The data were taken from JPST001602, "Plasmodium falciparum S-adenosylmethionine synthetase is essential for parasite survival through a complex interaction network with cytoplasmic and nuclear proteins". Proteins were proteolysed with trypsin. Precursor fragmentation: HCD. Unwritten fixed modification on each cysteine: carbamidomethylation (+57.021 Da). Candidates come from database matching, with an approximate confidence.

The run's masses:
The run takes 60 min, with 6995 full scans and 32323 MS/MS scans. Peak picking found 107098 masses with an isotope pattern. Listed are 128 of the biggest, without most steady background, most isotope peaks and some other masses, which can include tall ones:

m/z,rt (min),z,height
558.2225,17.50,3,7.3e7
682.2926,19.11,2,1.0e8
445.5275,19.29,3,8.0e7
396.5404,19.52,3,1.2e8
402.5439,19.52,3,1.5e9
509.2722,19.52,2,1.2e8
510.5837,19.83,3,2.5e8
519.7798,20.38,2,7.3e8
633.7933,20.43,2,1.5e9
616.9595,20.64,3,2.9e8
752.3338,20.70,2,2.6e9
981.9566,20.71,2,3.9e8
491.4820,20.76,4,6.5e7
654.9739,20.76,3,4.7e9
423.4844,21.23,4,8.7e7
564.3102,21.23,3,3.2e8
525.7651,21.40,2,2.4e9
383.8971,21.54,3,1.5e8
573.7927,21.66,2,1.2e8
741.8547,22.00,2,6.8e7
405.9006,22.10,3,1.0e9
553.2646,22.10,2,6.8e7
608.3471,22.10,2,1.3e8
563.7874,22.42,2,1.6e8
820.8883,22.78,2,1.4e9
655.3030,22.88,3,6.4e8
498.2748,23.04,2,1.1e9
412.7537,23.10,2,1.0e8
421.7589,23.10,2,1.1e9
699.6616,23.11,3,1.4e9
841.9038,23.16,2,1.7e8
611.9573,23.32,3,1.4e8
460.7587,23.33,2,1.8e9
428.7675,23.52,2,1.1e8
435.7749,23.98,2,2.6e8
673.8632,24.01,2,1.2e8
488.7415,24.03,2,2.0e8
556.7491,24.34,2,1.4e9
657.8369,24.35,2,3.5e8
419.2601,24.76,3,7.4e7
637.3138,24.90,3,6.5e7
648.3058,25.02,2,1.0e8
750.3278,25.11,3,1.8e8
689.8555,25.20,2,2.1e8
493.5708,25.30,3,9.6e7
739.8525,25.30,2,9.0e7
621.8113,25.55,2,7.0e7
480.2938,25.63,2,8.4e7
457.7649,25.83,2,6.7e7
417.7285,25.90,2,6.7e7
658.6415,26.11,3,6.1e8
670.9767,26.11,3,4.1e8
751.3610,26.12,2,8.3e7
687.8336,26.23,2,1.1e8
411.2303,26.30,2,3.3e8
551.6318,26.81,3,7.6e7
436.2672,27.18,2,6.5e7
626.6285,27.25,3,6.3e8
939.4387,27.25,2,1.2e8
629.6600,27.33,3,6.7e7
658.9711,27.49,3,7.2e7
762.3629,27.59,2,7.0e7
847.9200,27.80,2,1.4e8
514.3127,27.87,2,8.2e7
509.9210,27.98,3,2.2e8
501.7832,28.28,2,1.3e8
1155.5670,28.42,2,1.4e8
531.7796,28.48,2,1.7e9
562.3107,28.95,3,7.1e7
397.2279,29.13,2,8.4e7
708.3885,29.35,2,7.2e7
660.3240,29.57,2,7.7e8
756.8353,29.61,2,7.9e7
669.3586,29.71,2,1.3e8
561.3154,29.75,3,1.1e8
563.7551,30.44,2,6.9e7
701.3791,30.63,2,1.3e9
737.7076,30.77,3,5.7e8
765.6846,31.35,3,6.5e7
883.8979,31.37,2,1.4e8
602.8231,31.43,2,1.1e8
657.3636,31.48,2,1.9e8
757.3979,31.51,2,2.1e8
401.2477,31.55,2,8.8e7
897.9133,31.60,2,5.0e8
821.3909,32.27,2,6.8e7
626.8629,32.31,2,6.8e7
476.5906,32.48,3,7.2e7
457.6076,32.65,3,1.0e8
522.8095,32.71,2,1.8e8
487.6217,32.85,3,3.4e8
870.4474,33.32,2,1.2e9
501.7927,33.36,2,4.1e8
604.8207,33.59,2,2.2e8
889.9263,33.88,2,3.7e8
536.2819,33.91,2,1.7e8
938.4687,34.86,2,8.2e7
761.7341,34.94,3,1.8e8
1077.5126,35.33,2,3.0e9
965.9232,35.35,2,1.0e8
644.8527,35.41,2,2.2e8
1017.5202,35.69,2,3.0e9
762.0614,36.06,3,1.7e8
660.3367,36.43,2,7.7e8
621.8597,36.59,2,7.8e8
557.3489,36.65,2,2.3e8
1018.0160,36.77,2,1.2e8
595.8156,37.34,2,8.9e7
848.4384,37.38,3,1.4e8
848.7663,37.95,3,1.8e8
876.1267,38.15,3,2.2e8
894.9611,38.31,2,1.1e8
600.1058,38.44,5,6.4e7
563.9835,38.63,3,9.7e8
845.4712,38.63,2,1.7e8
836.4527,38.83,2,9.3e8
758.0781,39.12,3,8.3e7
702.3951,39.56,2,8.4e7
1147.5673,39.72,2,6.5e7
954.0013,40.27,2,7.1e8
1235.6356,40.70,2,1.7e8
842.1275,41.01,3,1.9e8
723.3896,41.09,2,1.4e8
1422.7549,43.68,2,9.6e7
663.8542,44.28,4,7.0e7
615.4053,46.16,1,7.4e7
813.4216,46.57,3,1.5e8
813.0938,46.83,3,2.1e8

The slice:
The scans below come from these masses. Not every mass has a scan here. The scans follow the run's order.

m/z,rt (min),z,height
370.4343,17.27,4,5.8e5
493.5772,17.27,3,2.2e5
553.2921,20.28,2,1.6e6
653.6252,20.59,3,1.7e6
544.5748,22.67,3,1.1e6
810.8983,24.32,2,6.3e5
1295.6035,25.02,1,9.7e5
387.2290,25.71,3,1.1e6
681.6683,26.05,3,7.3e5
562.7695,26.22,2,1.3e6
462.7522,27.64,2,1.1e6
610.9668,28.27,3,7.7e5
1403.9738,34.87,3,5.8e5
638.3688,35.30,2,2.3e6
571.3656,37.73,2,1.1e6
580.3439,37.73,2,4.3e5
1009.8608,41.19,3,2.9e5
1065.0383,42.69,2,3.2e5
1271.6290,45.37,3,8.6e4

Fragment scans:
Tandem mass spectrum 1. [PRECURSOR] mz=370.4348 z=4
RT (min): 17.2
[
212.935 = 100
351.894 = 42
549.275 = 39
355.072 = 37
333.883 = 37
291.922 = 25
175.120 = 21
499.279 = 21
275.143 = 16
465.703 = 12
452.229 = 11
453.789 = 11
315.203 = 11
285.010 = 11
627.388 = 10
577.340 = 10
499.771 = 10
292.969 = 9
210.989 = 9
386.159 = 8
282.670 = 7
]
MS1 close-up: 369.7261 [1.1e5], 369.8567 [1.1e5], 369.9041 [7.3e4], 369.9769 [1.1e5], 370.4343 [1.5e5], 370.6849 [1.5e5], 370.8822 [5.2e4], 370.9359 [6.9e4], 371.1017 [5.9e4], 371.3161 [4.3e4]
Best hit: INAHIDEHPNYR (prob. 0.90)
Ion assignments:
- y1, 175.12
- y4++, 275.14
- y3, 452.23
- y7++, 465.70
- y4, 549.28

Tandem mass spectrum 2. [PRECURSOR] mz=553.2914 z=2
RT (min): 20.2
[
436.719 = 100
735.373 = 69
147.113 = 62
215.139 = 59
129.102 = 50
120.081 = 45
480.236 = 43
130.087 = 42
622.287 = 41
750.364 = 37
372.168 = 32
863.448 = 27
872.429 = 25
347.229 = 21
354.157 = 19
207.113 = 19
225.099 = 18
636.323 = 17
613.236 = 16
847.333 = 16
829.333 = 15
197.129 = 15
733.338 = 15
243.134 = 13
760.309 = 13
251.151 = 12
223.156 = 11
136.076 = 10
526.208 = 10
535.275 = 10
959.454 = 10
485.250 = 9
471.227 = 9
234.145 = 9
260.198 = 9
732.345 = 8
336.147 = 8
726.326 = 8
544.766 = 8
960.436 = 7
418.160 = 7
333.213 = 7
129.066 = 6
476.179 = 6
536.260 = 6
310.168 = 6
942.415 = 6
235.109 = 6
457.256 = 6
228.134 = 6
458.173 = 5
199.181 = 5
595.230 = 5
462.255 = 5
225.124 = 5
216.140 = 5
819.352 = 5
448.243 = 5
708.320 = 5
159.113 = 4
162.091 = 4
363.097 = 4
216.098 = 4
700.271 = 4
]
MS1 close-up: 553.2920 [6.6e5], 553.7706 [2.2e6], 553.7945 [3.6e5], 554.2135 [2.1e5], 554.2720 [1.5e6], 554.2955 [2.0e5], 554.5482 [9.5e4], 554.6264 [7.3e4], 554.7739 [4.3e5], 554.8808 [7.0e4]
Best hit: EIINTSDVSK (prob. 0.99)
Ion assignments:
- y1-H2O, 129.10
- y1-NH3, 130.09
- y1, 147.11
- a2, 215.14
- b2-H2O, 225.12
- y2, 234.15
- b2, 243.13
- y3, 333.21
- internal NTSD, 418.16
- y4, 448.24
- y5, 535.28
- y6, 636.32
- y7-NH3, 733.34
- y7, 750.36
- y8, 863.45
- b8, 872.43
Another precursor seems to contribute: FSHLCDSLK [z=2] - b2 235.11, y2 260.20, y3 347.23, b3 372.17, y4 462.26, b4 485.25, y5 622.29, y6 735.37, b6 760.31

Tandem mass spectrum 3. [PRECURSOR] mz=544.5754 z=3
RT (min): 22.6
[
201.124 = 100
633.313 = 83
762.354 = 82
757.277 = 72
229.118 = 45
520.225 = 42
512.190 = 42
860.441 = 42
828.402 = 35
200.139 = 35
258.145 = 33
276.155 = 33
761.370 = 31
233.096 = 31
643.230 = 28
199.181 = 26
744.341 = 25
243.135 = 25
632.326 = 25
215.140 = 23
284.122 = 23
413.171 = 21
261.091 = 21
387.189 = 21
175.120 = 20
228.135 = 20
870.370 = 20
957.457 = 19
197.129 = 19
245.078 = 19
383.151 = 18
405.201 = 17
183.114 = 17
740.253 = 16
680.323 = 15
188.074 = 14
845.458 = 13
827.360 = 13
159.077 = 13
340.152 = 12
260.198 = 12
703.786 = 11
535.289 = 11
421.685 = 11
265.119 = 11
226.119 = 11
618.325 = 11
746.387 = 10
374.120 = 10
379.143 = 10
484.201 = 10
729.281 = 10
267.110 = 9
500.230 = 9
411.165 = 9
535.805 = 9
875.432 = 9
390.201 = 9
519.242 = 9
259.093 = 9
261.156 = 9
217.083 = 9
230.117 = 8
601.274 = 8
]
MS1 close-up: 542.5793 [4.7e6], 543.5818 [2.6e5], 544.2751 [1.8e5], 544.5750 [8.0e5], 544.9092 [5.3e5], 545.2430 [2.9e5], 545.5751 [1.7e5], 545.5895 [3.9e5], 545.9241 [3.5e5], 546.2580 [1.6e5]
Best hit: MNHEMNIELDEEK (prob. 0.99)
Ion assignments:
- y2-H2O, 258.15
- y2, 276.16
- internal DEE, 374.12
- b6++, 379.14
- b3, 383.15
- y3-H2O, 387.19
- y3, 405.20
- a4, 484.20
- b4, 512.19
- y4, 520.23
- y5, 633.31
- b5, 643.23
- a6, 729.28
- b6-NH3, 740.25
- y6-H2O, 744.34
- b6, 757.28
- y6, 762.35
- b7, 870.37
- y7, 875.43

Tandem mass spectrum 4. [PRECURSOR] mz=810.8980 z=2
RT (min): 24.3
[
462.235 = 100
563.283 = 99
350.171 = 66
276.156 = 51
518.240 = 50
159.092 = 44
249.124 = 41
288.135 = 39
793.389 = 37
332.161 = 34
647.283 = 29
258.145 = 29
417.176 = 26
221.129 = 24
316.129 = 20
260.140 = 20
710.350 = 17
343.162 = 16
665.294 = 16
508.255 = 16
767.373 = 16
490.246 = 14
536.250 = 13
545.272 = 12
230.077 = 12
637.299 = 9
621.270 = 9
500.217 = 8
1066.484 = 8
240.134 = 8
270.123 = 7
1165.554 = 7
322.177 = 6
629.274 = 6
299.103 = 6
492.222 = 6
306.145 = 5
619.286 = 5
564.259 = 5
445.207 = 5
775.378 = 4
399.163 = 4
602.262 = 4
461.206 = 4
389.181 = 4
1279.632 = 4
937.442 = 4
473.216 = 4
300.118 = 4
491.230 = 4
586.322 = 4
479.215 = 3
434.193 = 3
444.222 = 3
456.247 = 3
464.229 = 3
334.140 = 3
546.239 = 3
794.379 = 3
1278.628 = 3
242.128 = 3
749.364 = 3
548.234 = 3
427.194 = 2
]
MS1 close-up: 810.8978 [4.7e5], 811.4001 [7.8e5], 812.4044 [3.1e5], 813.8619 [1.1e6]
Best hit: NDILVEYQQNQEK (prob. 0.90)
Ion assignments:
- b2, 230.08
- y2-H2O, 258.15
- y2, 276.16
- b3, 343.16
- b4, 456.25
- y7, 937.44
- y8, 1066.48
- y9, 1165.55
- y10, 1278.63
- y10 isotope, 1279.63

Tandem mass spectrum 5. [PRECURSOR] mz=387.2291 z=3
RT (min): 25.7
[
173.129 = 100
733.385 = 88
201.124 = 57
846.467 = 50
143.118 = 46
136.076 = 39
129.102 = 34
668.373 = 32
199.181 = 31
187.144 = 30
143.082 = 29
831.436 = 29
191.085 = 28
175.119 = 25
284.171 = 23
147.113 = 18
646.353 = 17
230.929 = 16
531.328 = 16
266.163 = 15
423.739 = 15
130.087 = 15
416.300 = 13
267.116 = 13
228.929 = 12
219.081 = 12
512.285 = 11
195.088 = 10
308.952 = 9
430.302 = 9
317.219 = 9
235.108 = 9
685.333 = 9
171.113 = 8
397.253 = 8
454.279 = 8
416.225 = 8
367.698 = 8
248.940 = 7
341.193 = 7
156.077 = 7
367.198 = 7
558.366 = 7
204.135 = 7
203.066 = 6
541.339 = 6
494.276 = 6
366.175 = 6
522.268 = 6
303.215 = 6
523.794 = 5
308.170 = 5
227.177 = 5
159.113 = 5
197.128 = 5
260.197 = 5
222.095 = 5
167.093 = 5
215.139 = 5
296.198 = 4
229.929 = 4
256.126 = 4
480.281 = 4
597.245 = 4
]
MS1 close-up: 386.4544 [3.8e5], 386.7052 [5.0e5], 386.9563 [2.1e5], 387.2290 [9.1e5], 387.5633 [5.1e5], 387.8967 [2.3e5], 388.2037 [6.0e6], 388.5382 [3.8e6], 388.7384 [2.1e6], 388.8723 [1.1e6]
Best hit: ILSINDMLLK (prob. 0.90)
Ion assignments:
- y1-H2O, 129.10
- y1-NH3, 130.09
- y1, 147.11
- y3++, 187.14
- a2, 199.18
- b2, 227.18
- y2, 260.20
- b3-H2O, 296.20
- y6++, 367.20
- y7++, 423.74
- y9++, 523.79
- b5, 541.34
- y6, 733.39
- y7, 846.47

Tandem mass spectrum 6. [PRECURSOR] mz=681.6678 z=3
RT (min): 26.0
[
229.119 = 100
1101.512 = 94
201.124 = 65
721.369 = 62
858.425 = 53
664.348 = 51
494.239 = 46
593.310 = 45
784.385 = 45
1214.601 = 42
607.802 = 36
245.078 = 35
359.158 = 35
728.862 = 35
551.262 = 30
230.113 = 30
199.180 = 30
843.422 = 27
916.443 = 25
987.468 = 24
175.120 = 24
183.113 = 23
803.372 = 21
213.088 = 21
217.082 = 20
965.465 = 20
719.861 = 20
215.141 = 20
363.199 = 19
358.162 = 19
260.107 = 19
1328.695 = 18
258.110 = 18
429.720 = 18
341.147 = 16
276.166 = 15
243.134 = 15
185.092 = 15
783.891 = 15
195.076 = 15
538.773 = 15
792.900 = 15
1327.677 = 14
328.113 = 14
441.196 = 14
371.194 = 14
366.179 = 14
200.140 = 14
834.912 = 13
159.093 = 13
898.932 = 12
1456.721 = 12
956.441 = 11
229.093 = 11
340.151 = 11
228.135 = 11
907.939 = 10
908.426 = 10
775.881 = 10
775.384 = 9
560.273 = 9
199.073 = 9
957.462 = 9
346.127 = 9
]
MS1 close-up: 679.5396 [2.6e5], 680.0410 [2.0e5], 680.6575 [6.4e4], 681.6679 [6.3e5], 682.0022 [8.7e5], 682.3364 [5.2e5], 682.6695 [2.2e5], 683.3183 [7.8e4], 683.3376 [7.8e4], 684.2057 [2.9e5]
Best hit: LDETQELINEHQVMSTR (prob. 0.99)
Ion assignments:
- y1, 175.12
- internal IN-CO, 200.14
- a2, 201.12
- internal EL-CO, 215.14
- internal DE-CO, 217.08
- internal IN, 228.14
- b2, 229.12
- internal TQ, 230.11
- internal EL, 243.13
- internal DE, 245.08
- internal QE, 258.11
- y2, 276.17
- internal DET-H2O, 328.11
- b3-H2O, 340.15
- internal ETQ-H2O, 341.15
- internal DET, 346.13
- b3, 358.16
- internal ETQ, 359.16
- y3, 363.20
- internal QEL, 371.19
- y7++, 429.72
- b4-H2O, 441.20
- y4, 494.24
- y9++, 551.26
- y5, 593.31
- y10++, 607.80
- y11++, 664.35
- y12-H2O++, 719.86
- y6, 721.37
- y12++, 728.86
- b13++, 775.38
- b13++ isotope, 775.88
- y13-H2O++, 783.89
- y13-NH3++, 784.39
- y13++, 792.90
- y14-NH3++, 834.91
- y14++, 843.42
- y7, 858.43
- y15-H2O++, 898.93
- y15++, 907.94
- y16-H2O++, 956.44
- y16++, 965.47
- y8, 987.47
- y9, 1101.51
- y10, 1214.60
- y11, 1327.68
- y12, 1456.72

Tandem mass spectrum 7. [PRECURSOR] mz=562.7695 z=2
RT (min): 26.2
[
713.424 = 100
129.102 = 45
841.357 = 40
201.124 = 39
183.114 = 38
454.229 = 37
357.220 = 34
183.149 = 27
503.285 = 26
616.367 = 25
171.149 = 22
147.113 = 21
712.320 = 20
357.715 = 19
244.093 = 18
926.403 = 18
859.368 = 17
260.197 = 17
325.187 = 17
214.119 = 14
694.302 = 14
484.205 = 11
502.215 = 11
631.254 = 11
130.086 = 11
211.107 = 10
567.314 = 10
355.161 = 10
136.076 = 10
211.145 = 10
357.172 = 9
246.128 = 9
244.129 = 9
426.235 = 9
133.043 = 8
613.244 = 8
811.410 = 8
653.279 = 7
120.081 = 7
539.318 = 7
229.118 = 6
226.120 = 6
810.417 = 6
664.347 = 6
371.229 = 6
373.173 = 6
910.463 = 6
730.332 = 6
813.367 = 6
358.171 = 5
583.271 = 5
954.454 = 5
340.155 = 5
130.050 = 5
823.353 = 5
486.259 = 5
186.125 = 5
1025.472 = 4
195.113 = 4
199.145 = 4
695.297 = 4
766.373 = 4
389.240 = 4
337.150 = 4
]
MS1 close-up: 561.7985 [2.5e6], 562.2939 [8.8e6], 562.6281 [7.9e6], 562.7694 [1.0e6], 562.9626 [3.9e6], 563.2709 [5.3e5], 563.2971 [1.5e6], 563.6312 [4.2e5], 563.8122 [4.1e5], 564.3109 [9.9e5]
Best hit: VVCIDEFDK (prob. 0.90)
Ion assignments:
- immonium F, 120.08
- y1-H2O, 129.10
- y1-NH3, 130.09
- immonium C(cam), 133.04
- y1, 147.11
- a2, 171.15
- b2, 199.15
- y2-H2O, 244.13
- y5, 653.28
- y6, 766.37
- y7, 926.40
- y8, 1025.47
Another precursor seems to contribute: EVEDKEEIPINELK [z=3] - b2 229.12, y2 260.20, y3 389.24, y4 503.29, y5 616.37, y6 713.42, b6 730.33, b7 859.37

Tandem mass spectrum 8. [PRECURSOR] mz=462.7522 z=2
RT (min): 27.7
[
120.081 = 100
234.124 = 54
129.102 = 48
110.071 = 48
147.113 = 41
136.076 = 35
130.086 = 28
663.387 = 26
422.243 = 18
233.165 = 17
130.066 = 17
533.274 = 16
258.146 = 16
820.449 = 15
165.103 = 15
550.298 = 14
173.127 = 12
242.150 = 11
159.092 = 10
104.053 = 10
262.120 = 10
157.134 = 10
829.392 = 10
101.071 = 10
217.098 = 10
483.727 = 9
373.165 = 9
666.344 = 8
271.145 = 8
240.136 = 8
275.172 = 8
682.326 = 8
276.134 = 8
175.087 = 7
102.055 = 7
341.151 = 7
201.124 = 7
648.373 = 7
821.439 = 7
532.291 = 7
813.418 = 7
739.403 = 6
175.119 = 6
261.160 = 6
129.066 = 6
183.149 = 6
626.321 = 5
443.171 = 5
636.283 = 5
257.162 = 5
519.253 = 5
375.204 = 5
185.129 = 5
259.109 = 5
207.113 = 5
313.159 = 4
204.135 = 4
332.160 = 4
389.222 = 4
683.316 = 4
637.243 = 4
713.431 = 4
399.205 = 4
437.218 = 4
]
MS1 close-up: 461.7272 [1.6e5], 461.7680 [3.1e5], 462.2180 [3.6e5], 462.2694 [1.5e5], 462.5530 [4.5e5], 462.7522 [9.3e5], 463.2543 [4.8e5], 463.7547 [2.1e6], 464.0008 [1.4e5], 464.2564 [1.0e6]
Best hit: NFLQFQK (prob. 0.99)
Ion assignments:
- immonium Q, 101.07
- immonium F, 120.08
- y1-H2O, 129.10
- y1-NH3, 130.09
- y1, 147.11
- internal FL-CO, 233.17
- a2, 234.12
- internal LQ, 242.15
- y2-H2O, 257.16
- y2-NH3, 258.15
- internal FL, 261.16
- b2, 262.12
- y2, 275.17
- internal QF, 276.13
- b3, 375.20
- internal FLQ, 389.22
- y3, 422.24
- y4-H2O, 532.29
- y4-NH3, 533.27
- y4, 550.30
- y5, 663.39

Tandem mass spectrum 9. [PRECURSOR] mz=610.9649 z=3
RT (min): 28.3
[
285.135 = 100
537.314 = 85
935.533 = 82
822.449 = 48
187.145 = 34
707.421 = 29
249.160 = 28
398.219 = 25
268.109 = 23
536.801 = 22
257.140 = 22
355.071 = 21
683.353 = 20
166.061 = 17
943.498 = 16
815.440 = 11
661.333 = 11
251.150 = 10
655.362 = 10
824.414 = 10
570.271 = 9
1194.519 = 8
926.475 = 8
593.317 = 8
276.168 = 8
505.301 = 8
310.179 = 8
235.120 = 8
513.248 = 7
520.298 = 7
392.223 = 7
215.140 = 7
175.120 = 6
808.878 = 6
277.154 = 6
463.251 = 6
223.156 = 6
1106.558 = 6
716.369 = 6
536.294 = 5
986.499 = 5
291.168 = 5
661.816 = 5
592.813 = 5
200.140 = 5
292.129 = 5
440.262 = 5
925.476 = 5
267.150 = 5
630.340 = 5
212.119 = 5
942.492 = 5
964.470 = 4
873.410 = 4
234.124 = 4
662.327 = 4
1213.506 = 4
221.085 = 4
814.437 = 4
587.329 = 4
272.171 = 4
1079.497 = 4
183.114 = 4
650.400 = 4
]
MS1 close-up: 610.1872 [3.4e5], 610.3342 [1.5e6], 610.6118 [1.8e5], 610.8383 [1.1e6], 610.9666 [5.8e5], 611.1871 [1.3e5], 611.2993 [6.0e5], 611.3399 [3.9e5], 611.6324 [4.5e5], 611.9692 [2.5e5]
Best hit: IRFDEYCDNIITSGK (prob. 0.90)
Ion assignments:
- y3, 291.17
- y5, 505.30
- b5, 661.33
- b9, 1213.51
Another precursor seems to contribute: FHLDGIPPAPR [z=2] - y1 175.12, y2 272.17, b2 285.14, b3 398.22, y4 440.26, b4 513.25, y5 537.31, b5 570.27, y6 650.40, b6 683.35, y7 707.42, y8 822.45, y9 935.53

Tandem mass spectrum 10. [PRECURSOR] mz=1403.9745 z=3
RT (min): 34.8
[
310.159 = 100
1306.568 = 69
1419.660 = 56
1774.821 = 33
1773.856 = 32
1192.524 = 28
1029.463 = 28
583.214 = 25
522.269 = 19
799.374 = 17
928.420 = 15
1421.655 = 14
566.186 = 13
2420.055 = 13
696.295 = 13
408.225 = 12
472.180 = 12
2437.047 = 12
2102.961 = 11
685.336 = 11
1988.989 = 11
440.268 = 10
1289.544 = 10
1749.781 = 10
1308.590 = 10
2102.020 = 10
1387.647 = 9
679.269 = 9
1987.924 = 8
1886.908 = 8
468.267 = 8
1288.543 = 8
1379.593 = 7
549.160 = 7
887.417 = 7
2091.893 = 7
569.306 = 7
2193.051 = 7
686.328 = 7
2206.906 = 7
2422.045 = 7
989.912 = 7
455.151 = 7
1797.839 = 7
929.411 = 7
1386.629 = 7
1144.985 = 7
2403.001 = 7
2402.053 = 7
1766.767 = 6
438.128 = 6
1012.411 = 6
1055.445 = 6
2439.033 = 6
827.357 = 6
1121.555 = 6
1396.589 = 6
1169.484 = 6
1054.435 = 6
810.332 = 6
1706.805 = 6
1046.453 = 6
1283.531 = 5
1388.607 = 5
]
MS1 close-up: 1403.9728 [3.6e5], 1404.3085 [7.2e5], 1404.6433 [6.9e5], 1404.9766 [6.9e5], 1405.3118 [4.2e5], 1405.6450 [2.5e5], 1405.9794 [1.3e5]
Best hit: unknown

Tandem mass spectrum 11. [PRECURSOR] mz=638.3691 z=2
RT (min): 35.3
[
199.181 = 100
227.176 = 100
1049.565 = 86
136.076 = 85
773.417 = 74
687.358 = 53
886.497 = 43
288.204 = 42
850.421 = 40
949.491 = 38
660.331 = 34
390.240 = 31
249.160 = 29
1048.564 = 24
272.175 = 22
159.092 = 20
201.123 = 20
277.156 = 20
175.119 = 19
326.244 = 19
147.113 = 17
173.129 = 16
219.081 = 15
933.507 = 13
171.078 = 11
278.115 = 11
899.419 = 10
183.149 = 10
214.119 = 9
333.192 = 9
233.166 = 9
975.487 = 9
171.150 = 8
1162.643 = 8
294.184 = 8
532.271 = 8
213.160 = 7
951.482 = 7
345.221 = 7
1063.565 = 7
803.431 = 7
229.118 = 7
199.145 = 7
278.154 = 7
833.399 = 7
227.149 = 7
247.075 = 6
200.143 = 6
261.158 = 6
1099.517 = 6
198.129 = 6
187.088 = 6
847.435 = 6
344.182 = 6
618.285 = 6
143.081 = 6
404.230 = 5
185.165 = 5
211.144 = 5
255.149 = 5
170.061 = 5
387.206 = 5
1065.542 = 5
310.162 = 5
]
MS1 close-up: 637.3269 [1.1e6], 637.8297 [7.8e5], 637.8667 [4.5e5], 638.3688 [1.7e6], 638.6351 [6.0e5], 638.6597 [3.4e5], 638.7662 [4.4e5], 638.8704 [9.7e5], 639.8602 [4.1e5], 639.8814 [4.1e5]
Best hit: LLYIIQEDLR (prob. 0.99)
Ion assignments:
- immonium Y, 136.08
- y1, 175.12
- a2, 199.18
- internal DL-CO, 201.12
- b2, 227.18
- internal DL, 229.12
- internal LY-CO, 249.16
- internal LY, 277.16
- y2, 288.20
- y6++, 387.21
- b3, 390.24
- y4, 532.27
- y5, 660.33
- y6, 773.42
- y7, 886.50
- y8, 1049.57
- y9, 1162.64

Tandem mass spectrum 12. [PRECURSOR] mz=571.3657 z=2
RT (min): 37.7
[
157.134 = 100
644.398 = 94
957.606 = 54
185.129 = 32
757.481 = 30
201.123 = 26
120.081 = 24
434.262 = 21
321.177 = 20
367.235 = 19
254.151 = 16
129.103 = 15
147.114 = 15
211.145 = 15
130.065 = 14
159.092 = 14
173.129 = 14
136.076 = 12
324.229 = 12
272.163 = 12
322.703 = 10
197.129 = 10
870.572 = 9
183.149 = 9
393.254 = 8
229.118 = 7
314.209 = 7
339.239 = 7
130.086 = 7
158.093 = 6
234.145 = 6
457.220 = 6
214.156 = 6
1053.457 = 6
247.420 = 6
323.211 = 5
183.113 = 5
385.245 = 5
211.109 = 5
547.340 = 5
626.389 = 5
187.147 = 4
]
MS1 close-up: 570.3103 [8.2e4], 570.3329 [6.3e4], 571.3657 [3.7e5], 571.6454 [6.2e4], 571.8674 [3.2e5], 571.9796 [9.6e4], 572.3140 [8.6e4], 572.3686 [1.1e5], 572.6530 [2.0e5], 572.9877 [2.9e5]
Best hit: AISIIPIISSK (prob. 0.99)
Ion assignments:
- y1-H2O, 129.10
- y1-NH3, 130.09
- y1, 147.11
- a2, 157.13
- internal IS-CO, 173.13
- internal IS-H2O, 183.11
- internal IP-CO, 183.15
- b2, 185.13
- internal IS, 201.12
- internal IP, 211.15
- y2, 234.15
- b3-H2O, 254.15
- b3, 272.16
- internal ISI, 314.21
- y3, 321.18
- y6++, 322.70
- internal IIP, 324.23
- b4-H2O, 367.24
- b4, 385.25
- y4, 434.26
- y5, 547.34
- y6-H2O, 626.39
- y6, 644.40
- y7, 757.48
- y8, 870.57
- y9, 957.61

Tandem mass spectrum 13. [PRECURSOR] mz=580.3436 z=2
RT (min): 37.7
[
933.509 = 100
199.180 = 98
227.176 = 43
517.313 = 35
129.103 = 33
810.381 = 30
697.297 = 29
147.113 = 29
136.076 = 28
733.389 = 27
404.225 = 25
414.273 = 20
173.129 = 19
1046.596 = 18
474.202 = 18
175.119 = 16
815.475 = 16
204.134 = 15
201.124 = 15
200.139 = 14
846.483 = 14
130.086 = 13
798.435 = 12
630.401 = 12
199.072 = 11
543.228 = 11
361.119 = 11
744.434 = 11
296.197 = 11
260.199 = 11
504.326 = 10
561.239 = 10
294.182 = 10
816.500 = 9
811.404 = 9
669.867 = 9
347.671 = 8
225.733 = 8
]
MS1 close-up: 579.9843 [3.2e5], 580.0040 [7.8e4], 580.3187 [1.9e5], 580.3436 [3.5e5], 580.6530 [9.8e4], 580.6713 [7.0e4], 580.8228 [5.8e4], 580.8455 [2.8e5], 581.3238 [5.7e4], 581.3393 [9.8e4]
The same neutral mass as scan 5, at another charge, but 12 min later. Recurring here: that scan's b2, y1, y2, y6 and y7.
Best hit: ILSINDMLLK (prob. 0.99)
Ion assignments:
- y1-H2O, 129.10
- y1-NH3, 130.09
- y1, 147.11
- internal LS-CO, 173.13
- a2, 199.18
- internal LS, 201.12
- b2, 227.18
- y2, 260.20
- b3-H2O, 296.20
- internal NDM, 361.12
- internal INDM, 474.20
- y4, 504.33
- y6, 733.39
- y7, 846.48
- y8, 933.51
- y9, 1046.60

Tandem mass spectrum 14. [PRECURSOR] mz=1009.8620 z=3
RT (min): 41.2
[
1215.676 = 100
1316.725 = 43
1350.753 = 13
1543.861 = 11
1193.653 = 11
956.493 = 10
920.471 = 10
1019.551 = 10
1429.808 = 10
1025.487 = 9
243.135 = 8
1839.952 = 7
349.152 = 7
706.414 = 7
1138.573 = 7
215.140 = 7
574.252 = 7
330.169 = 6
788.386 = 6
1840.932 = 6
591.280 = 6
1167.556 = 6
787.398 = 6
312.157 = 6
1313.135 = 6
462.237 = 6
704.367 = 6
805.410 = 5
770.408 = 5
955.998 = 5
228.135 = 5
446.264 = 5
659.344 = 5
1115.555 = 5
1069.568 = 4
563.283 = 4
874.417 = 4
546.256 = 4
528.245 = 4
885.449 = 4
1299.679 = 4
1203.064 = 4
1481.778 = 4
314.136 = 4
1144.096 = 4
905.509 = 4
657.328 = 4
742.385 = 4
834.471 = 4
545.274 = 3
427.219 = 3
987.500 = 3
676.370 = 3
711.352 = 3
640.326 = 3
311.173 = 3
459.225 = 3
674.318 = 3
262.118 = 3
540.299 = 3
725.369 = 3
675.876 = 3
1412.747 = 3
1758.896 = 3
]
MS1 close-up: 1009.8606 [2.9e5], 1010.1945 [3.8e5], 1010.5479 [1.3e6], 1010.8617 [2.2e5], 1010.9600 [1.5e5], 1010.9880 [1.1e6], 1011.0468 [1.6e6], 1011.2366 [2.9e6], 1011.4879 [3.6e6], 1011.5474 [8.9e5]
Best hit: LNNDSVVIYVAPNDTLALQIYHEVNGR (prob. 0.90)
Ion assignments:
- b2, 228.14
- y6, 711.35
- b7, 742.39
- y7, 874.42
- y16++, 920.47
- y17++, 956.00
- y17++ isotope, 956.49
- y8, 987.50
- y9, 1115.56
- y11, 1299.68
- y12, 1412.75
- y16, 1839.95
Another precursor seems to contribute: LESFNLTPVNAQFIDAIK [z=2] - b2 243.14, b3 330.17, y4 446.26, b5 591.28, y6 706.41, b7 805.41, y7 834.47, y8 905.51, y9 1019.55, y11 1215.68, y12 1316.73, y13 1429.81

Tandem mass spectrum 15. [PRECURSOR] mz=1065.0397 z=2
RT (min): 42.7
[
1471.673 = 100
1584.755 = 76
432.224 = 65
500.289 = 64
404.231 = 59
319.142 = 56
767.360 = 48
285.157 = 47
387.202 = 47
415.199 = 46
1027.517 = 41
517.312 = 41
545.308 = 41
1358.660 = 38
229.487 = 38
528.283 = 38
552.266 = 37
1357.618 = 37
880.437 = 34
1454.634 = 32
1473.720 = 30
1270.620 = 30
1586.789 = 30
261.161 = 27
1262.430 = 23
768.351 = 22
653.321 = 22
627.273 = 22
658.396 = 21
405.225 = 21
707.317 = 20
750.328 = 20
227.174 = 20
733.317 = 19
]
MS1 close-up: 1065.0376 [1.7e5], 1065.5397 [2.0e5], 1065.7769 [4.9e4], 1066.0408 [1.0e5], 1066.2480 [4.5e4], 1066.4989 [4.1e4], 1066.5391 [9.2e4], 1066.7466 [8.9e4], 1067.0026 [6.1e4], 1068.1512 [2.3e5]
Best hit: LGNFLINSNEFLNTFEEK (prob. 0.99)
Ion assignments:
- internal LI, 227.17
- internal FL, 261.16
- b3, 285.16
- internal GNF, 319.14
- a4, 404.23
- b4-NH3, 415.20
- b4, 432.22
- a5, 517.31
- b5-NH3, 528.28
- b5, 545.31
- y4, 552.27
- y5, 653.32
- b6, 658.40
- y6-NH3, 750.33
- y6, 767.36
- y7, 880.44
- y8, 1027.52
- y10, 1270.62
- y11, 1357.62
- y12-NH3, 1454.63
- y12, 1471.67
- y13, 1584.76

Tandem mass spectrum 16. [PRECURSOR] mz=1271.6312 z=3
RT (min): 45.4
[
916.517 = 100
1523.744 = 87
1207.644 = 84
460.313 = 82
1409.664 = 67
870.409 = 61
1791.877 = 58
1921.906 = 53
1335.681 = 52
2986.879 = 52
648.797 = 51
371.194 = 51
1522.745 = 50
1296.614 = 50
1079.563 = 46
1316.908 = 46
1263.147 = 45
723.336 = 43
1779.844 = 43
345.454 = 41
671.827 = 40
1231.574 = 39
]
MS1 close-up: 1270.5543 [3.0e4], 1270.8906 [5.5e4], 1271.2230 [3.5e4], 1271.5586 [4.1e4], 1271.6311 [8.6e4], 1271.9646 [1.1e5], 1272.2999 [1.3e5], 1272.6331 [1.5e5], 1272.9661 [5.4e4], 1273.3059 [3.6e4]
Best hit: EDILDHFPNTNILQEIENNDLQQYDNNLSIIK (prob. 0.90)
Ion assignments:
- internal LQE, 371.19
- y4, 460.31
- b11++, 648.80
- b6, 723.34
- b7, 870.41
- y8, 916.52
- y9, 1079.56
- y10, 1207.64
- y11, 1335.68
- b12, 1409.66
- b13, 1522.75
- b13 isotope, 1523.74
- b15, 1779.84
- y15, 1791.88

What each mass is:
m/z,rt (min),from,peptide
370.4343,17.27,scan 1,INAHIDEHPNYR
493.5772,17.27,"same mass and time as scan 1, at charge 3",INAHIDEHPNYR
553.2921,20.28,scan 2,EIINTSDVSK
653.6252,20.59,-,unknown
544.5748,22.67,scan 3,MNHEMNIELDEEK
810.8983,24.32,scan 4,NDILVEYQQNQEK
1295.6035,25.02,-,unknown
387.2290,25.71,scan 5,ILSINDMLLK
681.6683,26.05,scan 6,LDETQELINEHQVMSTR
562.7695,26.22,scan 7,VVCIDEFDK
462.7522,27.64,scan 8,NFLQFQK
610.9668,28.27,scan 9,IRFDEYCDNIITSGK
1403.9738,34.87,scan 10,unknown
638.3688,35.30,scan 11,LLYIIQEDLR
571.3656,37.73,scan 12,AISIIPIISSK
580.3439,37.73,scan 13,ILSINDMLLK
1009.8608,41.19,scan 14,LNNDSVVIYVAPNDTLALQIYHEVNGR
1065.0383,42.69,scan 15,LGNFLINSNEFLNTFEEK
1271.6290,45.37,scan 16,EDILDHFPNTNILQEIENNDLQQYDNNLSIIK